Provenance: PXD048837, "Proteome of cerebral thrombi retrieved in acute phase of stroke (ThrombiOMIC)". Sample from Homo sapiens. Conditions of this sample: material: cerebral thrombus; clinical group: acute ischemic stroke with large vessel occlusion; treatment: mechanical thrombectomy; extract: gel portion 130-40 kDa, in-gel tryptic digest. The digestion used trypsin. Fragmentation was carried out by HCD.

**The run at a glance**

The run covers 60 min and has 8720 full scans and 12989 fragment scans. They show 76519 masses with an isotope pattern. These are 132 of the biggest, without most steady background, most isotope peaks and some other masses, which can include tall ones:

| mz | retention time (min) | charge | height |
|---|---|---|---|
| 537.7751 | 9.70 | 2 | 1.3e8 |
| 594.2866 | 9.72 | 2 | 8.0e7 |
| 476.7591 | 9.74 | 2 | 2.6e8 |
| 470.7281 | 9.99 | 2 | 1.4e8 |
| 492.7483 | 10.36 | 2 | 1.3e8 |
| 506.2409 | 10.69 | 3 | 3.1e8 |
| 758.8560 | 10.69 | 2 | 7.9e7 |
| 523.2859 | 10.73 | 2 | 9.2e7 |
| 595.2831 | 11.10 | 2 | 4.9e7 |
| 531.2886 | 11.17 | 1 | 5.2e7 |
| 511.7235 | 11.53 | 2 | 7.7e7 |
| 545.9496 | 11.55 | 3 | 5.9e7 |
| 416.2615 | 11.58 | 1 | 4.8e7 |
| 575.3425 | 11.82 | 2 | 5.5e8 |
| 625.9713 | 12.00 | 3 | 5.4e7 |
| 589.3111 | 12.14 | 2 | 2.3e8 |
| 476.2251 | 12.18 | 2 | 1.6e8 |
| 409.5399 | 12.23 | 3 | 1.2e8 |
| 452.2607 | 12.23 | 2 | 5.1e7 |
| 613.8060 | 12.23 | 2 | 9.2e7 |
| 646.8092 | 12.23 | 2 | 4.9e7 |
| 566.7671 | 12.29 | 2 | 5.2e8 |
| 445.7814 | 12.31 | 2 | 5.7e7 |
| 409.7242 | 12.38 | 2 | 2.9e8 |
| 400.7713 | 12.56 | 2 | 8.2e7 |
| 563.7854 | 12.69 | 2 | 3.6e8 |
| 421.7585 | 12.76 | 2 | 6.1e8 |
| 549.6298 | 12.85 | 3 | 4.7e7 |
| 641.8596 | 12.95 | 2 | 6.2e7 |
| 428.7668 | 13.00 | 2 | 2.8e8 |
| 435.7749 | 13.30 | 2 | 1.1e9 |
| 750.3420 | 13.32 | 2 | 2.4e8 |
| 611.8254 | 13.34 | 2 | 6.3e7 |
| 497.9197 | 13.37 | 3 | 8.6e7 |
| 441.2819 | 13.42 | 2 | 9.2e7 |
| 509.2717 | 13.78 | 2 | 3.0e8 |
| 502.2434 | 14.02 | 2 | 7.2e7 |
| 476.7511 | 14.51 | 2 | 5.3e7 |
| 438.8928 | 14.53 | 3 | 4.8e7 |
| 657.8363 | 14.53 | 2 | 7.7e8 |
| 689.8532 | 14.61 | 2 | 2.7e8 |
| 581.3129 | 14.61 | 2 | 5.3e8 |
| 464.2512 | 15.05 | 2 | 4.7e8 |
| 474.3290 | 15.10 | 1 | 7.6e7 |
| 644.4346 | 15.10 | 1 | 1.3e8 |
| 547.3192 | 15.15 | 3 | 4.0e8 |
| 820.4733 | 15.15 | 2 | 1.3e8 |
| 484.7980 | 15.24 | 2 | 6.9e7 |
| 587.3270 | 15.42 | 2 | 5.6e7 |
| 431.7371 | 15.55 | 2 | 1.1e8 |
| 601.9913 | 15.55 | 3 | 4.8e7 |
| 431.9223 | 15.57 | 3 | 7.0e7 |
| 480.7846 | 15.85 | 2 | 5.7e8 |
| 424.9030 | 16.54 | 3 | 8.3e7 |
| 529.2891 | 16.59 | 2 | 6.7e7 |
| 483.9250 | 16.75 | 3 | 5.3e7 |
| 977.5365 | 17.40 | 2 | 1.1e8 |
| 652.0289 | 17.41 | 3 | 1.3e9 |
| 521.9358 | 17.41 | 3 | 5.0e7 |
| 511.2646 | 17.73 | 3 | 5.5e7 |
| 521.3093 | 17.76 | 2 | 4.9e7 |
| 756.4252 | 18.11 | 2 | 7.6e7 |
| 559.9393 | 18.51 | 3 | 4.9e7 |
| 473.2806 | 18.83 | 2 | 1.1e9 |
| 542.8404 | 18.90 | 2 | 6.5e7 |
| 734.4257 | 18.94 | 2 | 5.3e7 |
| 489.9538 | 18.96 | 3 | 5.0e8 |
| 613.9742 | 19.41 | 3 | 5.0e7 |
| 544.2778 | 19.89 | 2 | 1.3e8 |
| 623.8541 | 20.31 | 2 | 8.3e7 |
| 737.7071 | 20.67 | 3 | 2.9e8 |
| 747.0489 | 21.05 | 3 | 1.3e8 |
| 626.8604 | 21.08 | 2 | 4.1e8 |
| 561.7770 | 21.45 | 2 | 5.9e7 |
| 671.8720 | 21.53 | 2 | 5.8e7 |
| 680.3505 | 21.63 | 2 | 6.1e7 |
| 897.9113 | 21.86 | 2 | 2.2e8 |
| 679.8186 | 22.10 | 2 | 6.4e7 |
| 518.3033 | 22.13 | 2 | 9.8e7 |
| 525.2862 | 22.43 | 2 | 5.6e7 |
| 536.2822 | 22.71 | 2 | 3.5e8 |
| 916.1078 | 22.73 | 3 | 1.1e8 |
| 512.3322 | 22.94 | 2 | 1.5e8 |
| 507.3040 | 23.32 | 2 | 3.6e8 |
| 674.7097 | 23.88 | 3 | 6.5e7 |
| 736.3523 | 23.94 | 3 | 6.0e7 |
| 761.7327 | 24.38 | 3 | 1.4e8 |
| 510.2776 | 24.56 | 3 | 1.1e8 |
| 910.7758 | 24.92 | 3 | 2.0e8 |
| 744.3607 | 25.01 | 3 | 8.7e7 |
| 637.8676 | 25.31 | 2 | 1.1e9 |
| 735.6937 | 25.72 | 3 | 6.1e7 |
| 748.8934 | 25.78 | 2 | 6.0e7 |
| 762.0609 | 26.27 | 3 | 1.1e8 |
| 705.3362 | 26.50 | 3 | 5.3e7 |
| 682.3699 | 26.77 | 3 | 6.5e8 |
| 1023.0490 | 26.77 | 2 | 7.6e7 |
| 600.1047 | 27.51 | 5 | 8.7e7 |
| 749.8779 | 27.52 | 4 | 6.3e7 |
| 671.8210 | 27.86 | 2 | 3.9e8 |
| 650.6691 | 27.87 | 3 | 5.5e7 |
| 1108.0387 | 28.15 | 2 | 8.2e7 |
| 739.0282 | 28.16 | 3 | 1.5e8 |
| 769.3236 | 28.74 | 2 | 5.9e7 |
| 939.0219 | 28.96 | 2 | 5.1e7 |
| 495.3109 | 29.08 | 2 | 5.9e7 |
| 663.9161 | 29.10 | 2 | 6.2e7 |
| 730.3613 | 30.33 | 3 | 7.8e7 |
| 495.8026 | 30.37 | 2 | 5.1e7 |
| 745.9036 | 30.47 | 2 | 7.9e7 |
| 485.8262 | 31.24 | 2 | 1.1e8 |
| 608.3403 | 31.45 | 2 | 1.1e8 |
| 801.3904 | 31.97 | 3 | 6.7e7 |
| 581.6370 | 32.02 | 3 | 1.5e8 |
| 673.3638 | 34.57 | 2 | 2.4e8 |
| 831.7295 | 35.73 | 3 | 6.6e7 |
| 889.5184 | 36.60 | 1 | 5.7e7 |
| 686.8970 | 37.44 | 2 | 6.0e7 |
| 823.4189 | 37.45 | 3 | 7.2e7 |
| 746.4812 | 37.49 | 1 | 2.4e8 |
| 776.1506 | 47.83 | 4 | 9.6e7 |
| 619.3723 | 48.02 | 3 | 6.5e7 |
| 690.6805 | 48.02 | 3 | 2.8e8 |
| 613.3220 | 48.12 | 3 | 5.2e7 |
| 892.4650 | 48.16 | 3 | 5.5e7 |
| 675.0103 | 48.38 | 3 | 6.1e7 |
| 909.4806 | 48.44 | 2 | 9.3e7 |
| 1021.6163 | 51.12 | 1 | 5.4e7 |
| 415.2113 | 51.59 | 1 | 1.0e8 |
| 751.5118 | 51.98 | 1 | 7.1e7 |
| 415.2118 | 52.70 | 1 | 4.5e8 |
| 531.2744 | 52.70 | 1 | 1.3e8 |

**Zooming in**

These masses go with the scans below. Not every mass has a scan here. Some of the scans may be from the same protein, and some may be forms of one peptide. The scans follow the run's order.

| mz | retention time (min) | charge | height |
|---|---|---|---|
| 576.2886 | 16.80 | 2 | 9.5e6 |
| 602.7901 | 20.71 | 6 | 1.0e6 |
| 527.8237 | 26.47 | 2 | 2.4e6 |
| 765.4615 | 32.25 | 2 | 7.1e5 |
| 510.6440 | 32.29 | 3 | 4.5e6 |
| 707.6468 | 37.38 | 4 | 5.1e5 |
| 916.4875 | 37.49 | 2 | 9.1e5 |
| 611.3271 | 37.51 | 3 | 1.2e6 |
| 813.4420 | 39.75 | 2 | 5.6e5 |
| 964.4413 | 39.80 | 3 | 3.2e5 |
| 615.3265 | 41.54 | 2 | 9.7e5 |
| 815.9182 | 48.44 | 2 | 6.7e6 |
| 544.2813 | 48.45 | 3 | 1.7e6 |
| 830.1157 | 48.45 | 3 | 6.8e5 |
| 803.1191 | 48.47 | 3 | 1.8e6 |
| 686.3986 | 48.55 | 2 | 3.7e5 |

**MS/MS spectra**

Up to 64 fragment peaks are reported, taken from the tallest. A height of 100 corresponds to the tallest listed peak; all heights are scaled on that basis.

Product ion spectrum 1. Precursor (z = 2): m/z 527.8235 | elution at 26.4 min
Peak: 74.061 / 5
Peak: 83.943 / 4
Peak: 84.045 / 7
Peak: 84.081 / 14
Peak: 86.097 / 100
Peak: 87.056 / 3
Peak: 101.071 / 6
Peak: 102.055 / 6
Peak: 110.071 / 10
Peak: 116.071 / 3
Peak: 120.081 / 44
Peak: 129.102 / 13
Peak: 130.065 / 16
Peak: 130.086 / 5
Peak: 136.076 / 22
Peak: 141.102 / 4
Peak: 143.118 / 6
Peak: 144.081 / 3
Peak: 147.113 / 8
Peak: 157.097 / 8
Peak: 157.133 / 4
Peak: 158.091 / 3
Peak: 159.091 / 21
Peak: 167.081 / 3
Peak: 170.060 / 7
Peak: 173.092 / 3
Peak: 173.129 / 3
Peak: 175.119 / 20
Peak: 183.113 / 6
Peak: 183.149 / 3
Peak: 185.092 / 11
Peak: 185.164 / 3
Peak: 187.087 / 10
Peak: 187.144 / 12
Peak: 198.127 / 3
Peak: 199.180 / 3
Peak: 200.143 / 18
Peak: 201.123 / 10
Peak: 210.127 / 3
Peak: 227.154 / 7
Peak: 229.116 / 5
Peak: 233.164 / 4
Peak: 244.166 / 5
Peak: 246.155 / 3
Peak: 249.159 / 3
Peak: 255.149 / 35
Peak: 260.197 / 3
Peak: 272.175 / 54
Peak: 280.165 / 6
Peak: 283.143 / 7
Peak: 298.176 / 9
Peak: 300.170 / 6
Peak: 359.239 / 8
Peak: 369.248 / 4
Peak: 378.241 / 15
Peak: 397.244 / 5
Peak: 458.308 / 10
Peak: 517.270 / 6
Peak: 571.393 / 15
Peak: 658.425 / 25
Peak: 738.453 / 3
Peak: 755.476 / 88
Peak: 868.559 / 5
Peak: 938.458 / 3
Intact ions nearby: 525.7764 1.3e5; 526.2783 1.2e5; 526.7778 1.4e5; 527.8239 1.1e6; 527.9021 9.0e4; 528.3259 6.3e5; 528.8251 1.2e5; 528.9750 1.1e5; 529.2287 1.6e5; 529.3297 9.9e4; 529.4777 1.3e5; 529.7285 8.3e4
Possible peptides: {"WLPSLVLAR": "high, 99%"}
Assigned peaks:
immonium L/I 86.097
y7 755.476
a2 272.175
y6 658.425
immonium W 159.091
y1 175.119
y5 571.393
y7^2 378.241
PS internal 185.092
y4 458.308
SL internal 201.123
LPS internal 298.176
PS-CO internal 157.097
y3 359.239
b2 300.170
SL-H2O internal 183.113
LPS-H2O internal 280.165
PSLV internal 397.244
y8 868.559
PS-H2O internal 167.081
y2 246.155
SL-CO internal 173.129
y7-NH3 738.453
y1-NH3 158.091

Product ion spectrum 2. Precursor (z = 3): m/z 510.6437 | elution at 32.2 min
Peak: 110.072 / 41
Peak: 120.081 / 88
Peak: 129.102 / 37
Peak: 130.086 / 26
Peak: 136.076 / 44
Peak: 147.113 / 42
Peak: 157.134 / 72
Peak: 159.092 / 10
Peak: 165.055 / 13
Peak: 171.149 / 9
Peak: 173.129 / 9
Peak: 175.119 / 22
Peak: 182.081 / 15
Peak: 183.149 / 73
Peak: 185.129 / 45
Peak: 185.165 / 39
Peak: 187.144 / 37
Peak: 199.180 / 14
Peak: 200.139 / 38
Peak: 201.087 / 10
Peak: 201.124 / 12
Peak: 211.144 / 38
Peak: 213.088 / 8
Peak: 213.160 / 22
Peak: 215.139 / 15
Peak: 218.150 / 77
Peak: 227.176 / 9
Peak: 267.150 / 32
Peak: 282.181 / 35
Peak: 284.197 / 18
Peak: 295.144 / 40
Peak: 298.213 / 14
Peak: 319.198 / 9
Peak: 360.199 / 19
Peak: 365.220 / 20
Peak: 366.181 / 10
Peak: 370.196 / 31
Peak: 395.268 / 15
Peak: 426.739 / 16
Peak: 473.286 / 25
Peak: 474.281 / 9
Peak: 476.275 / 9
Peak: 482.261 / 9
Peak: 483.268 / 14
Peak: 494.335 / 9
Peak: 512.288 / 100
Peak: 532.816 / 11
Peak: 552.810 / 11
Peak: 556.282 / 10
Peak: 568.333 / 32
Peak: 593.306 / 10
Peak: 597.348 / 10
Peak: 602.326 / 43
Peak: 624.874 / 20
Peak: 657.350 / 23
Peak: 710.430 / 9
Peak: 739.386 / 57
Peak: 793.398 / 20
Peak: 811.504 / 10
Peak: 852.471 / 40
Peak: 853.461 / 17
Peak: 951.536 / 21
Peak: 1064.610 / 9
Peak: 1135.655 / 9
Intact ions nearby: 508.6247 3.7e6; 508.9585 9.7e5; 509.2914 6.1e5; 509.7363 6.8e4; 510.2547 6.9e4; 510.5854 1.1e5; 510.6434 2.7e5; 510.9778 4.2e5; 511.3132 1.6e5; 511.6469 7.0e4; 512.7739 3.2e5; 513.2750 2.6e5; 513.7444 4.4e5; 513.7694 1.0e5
Possible peptides: {"ALPLALVLHELGAGR": "high, 99%"}
Assigned peaks:
a2 157.134
y7 739.386
b2 185.129
y6 602.326
immonium H 110.072
y8 852.471
b3 282.181
y11^2 568.333
y7^2 370.196
y5 473.286
y1 175.119
y9 951.536
y12^2 624.874
y4 360.199
ALV internal 284.197
y8^2 426.739
b4 395.268
LAL internal 298.213
y10^2 532.816
y9^2 476.275
PLALV internal 494.335
y11 1135.655
y10 1064.610

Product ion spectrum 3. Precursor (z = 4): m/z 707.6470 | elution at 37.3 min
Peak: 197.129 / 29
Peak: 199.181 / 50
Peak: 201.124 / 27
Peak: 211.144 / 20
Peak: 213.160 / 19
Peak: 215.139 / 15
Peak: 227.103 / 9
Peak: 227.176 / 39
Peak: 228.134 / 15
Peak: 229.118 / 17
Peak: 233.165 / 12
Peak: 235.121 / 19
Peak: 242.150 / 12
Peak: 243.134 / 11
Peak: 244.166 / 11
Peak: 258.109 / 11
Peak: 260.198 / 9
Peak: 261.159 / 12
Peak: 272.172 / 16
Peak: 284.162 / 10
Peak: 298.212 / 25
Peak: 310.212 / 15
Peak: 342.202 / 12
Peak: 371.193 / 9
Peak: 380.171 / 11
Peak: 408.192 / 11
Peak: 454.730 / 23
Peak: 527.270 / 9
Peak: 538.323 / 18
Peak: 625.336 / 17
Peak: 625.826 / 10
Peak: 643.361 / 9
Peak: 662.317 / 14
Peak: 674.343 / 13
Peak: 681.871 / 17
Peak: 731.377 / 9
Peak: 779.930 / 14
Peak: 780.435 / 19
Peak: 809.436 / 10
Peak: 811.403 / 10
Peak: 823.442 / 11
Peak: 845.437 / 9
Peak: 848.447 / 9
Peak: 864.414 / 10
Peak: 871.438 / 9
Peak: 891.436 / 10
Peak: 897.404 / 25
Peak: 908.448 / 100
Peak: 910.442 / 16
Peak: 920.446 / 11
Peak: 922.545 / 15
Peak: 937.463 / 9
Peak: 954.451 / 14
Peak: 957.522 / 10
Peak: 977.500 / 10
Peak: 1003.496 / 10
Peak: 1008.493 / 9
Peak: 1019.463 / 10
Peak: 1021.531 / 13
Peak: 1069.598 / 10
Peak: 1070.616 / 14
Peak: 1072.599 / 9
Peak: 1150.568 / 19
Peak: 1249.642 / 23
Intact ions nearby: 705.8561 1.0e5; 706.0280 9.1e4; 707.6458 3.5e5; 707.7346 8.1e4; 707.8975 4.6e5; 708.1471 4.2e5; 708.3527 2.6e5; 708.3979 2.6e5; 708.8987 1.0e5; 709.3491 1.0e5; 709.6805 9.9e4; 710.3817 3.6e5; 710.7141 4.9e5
Possible peptides: {"IIALGPTGAQFLSPVIVEIPHFASHGR": "high, 99%"}
Assigned peaks:
y8 908.448
a2 199.181
b2 227.176
PV internal 197.129
LS internal 201.124
b3 298.212
y11 1249.642
y8^2 454.730
IP internal 211.144
y14^2 iso1 780.435
y10 1150.568
PH internal 235.121
VI internal 213.160
PVIVE internal 538.323
VE internal 229.118
y11^2 625.336
y12^2 681.871
PVI internal 310.212
b10 922.545
EI-CO internal 215.139
y14^2 779.930
y6 674.343
y9 1021.531
FL-CO internal 233.165
IVE internal 342.202
ALG internal 242.150
FL internal 261.159
y15^2 823.442
EI internal 243.134
y8-NH3 891.436
SPV internal 284.162
b11 1069.598
y7 811.403
y5 527.270

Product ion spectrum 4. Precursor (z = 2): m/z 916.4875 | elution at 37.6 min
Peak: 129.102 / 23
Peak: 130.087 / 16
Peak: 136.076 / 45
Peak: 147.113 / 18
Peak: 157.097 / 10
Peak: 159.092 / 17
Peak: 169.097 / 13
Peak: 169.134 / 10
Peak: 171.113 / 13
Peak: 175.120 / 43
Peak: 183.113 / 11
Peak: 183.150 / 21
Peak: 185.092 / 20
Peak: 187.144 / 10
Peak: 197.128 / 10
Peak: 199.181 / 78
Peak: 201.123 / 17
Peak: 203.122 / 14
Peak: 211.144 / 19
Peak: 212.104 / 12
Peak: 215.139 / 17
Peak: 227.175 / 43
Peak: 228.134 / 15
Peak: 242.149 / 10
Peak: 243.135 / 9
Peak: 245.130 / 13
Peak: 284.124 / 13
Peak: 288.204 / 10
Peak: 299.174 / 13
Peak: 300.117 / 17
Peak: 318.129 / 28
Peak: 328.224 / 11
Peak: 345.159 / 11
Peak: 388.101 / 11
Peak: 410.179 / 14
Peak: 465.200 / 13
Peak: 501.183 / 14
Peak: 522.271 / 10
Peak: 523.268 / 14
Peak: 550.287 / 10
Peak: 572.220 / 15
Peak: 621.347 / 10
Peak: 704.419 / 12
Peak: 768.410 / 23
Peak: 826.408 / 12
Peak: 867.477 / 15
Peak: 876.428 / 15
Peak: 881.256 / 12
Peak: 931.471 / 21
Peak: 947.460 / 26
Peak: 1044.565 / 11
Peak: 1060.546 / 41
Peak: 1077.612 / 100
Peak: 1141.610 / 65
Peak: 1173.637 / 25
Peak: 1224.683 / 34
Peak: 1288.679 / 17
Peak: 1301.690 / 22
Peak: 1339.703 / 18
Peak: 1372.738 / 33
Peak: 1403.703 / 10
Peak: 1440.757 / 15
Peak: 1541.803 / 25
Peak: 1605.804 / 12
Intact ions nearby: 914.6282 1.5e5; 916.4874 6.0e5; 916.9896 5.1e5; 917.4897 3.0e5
Possible peptides: {"IITTDFPLYFVIM(ox)SR": "high, 99%"}
Assigned peaks:
y9-CH4SO 1077.612
a2 199.181
y9 1141.610
immonium Y 136.076
y1 175.120
b2 227.175
y10-CH4SO 1224.683
TTD internal 318.129
y13-CH4SO 1541.803
y6 768.410
y7 931.471
y11-CH4SO 1339.703
y10 1288.679
y7-CH4SO 867.477
y12-CH4SO 1440.757
TTDF internal 465.200
y13 1605.804
y8 1044.565
b3 328.224
y4 522.271
y5 621.347
y11 1403.703

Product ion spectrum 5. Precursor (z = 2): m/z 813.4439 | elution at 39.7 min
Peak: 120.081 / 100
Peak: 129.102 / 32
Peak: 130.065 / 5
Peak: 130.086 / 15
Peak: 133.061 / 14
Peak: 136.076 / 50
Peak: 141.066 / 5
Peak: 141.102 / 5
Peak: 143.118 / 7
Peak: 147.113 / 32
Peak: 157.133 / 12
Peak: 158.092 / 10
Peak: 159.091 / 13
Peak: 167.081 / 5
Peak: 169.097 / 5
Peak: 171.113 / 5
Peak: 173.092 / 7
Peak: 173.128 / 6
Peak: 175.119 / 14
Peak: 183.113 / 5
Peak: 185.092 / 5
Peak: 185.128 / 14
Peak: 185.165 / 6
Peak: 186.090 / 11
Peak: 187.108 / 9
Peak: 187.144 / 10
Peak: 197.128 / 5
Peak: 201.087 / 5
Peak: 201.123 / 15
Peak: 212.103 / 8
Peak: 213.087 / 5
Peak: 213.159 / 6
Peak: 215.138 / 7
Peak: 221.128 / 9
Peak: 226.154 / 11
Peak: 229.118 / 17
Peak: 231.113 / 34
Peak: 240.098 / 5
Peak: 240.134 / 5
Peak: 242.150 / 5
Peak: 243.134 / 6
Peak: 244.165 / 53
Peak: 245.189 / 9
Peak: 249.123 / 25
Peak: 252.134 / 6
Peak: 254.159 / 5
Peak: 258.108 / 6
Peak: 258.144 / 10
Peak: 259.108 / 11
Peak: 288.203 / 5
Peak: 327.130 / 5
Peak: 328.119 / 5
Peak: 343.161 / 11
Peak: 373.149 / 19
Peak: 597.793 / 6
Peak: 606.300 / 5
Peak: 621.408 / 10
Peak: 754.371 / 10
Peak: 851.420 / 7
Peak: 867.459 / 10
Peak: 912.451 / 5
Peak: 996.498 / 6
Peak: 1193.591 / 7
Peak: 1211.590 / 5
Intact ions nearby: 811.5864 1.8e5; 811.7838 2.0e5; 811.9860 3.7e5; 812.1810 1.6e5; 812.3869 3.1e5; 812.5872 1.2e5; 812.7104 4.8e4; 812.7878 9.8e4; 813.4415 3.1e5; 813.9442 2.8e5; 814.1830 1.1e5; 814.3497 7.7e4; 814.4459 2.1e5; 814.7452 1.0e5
Possible peptides: {"VENPNSLLEQSVALL": "fairly high, 85%"}
Assigned peaks:
b2 229.118
a2 201.123
b3 343.161
b7 754.371
b8 867.459
b9 996.498
b11 1211.590

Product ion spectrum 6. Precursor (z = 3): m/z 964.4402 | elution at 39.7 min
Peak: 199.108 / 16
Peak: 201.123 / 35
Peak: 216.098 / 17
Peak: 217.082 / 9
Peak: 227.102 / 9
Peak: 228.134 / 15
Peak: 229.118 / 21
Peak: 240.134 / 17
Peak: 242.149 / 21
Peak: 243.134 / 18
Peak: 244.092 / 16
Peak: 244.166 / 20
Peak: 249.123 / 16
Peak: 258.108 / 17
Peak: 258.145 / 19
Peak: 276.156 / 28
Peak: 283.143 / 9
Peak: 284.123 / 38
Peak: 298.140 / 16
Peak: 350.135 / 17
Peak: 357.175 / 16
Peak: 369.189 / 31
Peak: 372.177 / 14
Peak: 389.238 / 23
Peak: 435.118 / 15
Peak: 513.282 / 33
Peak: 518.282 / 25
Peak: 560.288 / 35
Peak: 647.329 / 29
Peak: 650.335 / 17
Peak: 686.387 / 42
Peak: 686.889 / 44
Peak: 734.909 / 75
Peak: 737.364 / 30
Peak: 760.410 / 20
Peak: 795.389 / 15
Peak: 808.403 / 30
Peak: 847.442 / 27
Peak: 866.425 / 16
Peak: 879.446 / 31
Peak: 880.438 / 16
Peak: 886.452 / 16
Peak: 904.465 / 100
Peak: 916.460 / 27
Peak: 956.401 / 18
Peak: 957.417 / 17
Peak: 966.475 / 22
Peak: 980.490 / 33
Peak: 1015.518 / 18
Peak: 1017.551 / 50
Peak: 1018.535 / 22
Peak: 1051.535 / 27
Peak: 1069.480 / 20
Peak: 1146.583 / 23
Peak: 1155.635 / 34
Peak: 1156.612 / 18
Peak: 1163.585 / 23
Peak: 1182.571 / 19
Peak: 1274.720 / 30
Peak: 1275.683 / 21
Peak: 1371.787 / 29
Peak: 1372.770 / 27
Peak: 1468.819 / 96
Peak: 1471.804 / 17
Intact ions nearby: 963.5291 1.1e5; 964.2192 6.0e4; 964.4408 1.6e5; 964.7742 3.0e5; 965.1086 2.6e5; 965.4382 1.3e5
Possible peptides: {"YGESYLDQILN(deam)GM(ox)DEELGSLEELEK": "fairly high, 90%"}
Assigned peaks:
y8 904.465
y9 1017.551
y5 647.329
y2 276.156
y7 847.442
y4 518.282
y3 389.238
y10 1146.583
b9 1069.480
y6 760.410
y2-H2O 258.145
b10 1182.571
b8 956.401
b3 350.135
LDQ internal 357.175
y8-H2O 886.452
N(deam)GM(ox)D internal 435.118
EEL internal 372.177

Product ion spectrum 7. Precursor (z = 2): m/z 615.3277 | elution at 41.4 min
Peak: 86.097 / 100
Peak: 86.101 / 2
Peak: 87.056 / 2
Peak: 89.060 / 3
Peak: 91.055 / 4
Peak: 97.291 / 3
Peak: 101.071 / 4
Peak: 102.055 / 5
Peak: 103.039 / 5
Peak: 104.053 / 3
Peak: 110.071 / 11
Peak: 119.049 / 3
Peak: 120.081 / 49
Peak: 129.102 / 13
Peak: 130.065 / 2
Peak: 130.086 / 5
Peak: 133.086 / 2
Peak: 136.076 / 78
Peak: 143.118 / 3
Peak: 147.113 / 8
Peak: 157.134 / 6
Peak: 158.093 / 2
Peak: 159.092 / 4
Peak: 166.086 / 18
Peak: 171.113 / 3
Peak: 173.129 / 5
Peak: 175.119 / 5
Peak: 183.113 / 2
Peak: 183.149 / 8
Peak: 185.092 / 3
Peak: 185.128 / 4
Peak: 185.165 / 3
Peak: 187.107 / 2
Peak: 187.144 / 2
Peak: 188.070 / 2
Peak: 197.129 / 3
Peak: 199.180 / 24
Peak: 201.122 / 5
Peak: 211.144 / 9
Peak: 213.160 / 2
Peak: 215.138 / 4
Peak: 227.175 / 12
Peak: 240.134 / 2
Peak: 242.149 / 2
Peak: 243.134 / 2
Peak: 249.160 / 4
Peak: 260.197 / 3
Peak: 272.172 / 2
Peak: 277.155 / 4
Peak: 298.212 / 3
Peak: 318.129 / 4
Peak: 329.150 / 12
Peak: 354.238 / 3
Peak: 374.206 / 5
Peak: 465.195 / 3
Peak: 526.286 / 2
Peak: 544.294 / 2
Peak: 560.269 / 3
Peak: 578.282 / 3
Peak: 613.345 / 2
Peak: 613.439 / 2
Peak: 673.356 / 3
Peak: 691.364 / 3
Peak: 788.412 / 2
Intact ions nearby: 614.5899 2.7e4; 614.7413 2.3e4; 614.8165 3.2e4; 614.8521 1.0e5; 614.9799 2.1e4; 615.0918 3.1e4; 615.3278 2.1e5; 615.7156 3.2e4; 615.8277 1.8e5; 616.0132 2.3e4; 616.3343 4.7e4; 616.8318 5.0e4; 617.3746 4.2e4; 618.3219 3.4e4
Compared with scan 4, this peptide measures about 602.32 Da lighter. Recurring here: that scan's b2. Shifted by that mass: scan 4's y6 to 166.086 (y1 here), y7 to 329.150 (y2 here).
Possible peptides: {"IITTDFPLYF": "medium, 75%"}
Assigned peaks:
immonium L/I 86.097
immonium Y 136.076
immonium F 120.081
a2 199.180
y1 166.086
b2 227.175
y2 329.150
PL internal 211.144
PL-CO internal 183.149
PLY internal 374.206
TTD internal 318.129
IT internal 215.138
LY internal 277.155
LY-CO internal 249.160
b6 691.364
TTDF internal 465.195
b6-H2O 673.356
IT-H2O internal 197.129
b5 544.294
IT-CO internal 187.144
b7 788.412
b5-H2O 526.286

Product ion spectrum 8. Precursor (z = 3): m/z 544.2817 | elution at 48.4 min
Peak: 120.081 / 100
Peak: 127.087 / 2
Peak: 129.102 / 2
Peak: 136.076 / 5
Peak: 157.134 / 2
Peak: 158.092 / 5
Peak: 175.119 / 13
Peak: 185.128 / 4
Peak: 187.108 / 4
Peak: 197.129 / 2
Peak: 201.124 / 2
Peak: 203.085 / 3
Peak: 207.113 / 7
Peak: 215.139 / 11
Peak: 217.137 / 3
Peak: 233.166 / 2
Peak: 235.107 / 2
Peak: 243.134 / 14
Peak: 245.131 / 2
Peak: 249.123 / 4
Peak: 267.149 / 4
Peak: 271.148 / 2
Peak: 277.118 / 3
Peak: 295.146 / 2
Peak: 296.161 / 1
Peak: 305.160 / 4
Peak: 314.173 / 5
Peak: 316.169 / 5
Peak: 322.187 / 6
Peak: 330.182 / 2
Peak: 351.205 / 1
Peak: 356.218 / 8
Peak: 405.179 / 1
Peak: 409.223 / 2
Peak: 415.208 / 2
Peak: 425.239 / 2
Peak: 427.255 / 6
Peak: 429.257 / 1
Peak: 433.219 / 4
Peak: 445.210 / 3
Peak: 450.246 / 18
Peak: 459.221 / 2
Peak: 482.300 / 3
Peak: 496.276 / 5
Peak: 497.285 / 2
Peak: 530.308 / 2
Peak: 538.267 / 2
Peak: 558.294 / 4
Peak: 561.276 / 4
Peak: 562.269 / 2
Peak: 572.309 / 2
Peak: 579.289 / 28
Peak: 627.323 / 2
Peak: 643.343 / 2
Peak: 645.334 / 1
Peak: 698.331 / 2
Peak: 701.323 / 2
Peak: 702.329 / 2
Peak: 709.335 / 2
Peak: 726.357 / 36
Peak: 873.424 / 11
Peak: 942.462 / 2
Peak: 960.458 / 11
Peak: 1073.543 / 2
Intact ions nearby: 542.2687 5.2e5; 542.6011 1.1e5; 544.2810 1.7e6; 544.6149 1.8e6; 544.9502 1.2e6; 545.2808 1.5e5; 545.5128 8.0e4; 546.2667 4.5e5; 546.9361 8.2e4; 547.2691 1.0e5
Possible peptides: {"LELAMLSFFEQFR": "high, 99%"}
Assigned peaks:
immonium F 120.081
y5 726.357
y4 579.289
y3 450.246
b2 243.134
y1 175.119
y7 960.458
y6 873.424
a2 215.139
b3 356.218
SF-CO internal 207.113
b4 427.255
y2 322.187
ELA internal 314.173
LAM internal 316.169
y1-NH3 158.092
y3-NH3 433.219
FF-CO internal 267.149
LA internal 185.128
y2-NH3 305.160
y4-H2O 561.276
FE-CO internal 249.123
b5 558.294
ELAM internal 445.210
AM internal 203.085
FE internal 277.118
ML-CO internal 217.137
y8 1073.543
LS internal 201.124
SF internal 235.107
ML internal 245.131
y5-NH3 709.335
LA-CO internal 157.134
FF internal 295.146
ELA-H2O internal 296.161
FEQ internal 405.179

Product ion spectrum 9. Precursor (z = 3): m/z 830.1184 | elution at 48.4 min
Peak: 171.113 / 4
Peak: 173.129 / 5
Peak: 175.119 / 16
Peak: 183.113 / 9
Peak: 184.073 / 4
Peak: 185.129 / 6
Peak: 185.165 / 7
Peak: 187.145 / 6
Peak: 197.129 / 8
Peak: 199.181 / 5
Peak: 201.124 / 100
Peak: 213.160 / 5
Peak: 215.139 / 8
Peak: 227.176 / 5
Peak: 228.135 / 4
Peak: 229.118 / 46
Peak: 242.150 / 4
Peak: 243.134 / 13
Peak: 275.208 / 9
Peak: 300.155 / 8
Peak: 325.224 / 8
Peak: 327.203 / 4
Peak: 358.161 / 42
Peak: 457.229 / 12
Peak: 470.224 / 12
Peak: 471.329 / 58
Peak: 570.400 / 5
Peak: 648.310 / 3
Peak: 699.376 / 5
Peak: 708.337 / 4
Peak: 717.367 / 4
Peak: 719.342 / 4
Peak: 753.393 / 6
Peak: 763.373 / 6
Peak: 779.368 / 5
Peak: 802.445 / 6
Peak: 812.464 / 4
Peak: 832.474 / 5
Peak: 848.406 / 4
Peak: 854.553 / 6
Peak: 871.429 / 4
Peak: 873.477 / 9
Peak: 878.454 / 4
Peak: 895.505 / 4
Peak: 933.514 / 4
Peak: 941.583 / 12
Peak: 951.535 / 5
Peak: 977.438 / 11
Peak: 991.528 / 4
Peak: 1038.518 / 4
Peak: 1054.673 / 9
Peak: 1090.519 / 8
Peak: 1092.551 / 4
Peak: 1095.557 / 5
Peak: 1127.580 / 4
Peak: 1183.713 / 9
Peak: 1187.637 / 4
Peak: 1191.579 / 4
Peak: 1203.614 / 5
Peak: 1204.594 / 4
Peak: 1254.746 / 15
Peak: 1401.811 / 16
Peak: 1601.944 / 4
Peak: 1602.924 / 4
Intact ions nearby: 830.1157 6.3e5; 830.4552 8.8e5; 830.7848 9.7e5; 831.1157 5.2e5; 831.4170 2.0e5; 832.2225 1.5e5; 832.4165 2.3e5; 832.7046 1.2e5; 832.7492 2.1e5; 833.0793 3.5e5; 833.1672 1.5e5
Possible peptides: {"DIEVLEGMSLFAELSGNLVPVKK": "high, 99%"}
Assigned peaks:
a2 201.124
y4 471.329
b2 229.118
b3 358.161
y13 1401.811
y12 1254.746
IE internal 243.134
y9 941.583
b4 457.229
y2 275.208
y11 1183.713
y10 1054.673
VP internal 197.129
IE-CO internal 215.139
LEG internal 300.155
PVK internal 325.224
VL-CO internal 185.165
y8 854.553
y5 570.400
VL internal 213.160
y17^2 895.505
NL internal 228.135
y15 1601.944
NLV internal 327.203

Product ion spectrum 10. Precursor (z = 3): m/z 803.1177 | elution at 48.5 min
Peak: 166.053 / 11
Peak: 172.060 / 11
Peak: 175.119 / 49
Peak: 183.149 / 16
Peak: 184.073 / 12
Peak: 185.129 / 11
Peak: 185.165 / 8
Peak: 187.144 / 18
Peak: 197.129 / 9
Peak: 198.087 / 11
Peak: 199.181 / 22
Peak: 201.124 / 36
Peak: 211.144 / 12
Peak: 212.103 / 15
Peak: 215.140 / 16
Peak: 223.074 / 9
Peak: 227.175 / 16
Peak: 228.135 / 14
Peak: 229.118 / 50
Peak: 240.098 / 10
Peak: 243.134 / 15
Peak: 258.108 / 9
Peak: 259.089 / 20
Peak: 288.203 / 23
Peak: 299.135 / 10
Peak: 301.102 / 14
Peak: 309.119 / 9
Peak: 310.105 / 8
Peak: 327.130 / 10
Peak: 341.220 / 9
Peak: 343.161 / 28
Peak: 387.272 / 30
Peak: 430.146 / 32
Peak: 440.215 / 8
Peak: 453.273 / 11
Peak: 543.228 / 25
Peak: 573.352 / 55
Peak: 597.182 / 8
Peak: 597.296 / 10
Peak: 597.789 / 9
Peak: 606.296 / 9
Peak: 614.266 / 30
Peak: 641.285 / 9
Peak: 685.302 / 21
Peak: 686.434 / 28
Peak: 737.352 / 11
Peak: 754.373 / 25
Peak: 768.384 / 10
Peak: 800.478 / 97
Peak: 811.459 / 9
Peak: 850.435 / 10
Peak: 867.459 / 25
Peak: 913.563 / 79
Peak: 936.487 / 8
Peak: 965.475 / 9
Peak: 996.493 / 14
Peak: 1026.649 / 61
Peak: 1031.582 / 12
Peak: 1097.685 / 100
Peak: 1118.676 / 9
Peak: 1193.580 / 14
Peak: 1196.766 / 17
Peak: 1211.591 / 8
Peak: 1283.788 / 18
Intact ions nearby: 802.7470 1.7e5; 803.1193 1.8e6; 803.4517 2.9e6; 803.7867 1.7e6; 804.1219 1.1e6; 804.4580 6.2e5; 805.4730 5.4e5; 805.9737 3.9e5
Compared with scan 5, this peptide measures about 781.46 Da heavier. The peaks in common include scan 5's b2, b3, b7, b8, b9 and b11.
Possible peptides: {"VENPNSLLEQSVALLNLWVIR": "high, 99%"}
Assigned peaks:
y9 1097.685
y6 800.478
y7 913.563
y8 1026.649
y4 573.352
b2 229.118
y1 175.119
a2 201.124
y3 387.272
b3 343.161
y5 686.434
b8 867.459
b7 754.373
y2 288.203
LL-CO internal 199.181
y11 1283.788
LL internal 227.175
LE-CO internal 215.140
LE internal 243.134
NP internal 212.103
b11-H2O 1193.580
LN internal 228.135
b9 996.493
b7-NH3 737.352
AL internal 185.129
b8-NH3 850.435
EQ-H2O internal 240.098
PNS internal 299.135
EQ internal 258.108
LLN internal 341.220
b6 641.285
b4 440.215
b11 1211.591

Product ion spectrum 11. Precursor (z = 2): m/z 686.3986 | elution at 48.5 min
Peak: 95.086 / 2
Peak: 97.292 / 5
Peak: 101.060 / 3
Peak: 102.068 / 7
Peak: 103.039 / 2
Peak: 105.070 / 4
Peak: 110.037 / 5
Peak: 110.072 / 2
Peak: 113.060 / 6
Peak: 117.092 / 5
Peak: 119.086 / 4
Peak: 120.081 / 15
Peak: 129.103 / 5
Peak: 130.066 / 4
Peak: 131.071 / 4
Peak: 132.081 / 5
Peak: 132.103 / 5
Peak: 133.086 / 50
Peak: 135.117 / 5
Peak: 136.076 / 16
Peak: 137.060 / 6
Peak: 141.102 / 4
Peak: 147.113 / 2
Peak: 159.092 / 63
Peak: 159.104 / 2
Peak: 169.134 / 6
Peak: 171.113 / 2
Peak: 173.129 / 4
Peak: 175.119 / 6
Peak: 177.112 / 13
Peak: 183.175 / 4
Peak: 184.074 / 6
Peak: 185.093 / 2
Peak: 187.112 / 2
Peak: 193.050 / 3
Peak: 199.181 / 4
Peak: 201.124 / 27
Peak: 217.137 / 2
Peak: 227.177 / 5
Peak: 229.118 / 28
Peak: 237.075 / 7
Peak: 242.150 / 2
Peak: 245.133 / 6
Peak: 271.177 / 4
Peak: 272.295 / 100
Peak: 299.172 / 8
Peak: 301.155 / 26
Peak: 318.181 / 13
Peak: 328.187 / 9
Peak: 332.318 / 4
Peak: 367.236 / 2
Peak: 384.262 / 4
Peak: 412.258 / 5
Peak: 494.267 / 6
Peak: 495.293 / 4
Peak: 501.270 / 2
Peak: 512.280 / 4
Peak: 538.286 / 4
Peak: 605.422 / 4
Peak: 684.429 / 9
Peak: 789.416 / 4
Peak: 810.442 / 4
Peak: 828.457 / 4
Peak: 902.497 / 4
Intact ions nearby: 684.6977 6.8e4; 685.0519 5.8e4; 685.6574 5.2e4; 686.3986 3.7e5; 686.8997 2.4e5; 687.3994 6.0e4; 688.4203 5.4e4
Possible peptides: {"DLVTTLGGALLWL": "low, 55%"}
Assigned peaks:
immonium W 159.092
b2 229.118
a2 201.124
y2 318.181
b3 328.187
LGGA internal 299.172
y1 132.103
b5-H2O 512.280
b9 828.457
b9-H2O 810.442
GAL internal 242.150

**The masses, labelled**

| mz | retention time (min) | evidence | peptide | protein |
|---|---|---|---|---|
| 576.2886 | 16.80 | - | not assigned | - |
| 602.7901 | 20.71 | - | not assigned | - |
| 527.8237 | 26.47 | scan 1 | WLPSLVLAR | SLC29A1 |
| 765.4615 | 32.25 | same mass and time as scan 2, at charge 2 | ALPLALVLHELGAGR | TYMP |
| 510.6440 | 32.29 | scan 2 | ALPLALVLHELGAGR | TYMP |
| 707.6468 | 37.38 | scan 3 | IIALGPTGAQFLSPVIVEIPHFASHGR | ANK1 |
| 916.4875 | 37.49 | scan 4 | IITTDFPLYFVIM(ox)SR | ANK1 |
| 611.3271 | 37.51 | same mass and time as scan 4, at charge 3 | IITTDFPLYFVIM(ox)SR | ANK1 |
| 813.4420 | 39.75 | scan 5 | VENPNSLLEQSVALL | ANK1 |
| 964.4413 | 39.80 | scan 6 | YGESYLDQILN(deam)GM(ox)DEELGSLEELEK | ANK1 |
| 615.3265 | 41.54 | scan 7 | IITTDFPLYF (uncertain) | ANK1, if the peptide is right |
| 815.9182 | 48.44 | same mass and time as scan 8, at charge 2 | LELAMLSFFEQFR | XPO7 |
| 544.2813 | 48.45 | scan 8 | LELAMLSFFEQFR | XPO7 |
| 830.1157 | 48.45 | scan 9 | DIEVLEGMSLFAELSGNLVPVKK | ANK1 |
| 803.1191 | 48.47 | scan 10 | VENPNSLLEQSVALLNLWVIR | ANK1 |
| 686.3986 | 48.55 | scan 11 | DLVTTLGGALLWL (uncertain) | TYMP, if the peptide is right |

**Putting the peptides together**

- Scans 3, 4, 5, 6, 9 and 10: 6 peptides of Ankyrin-1 (ANK1, P16157). These scans cover residues 975-1001, 1024-1048, 1054-1068, 1284-1306 and 1437-1457 of its 1881 residues. Scan 7 may belong here too.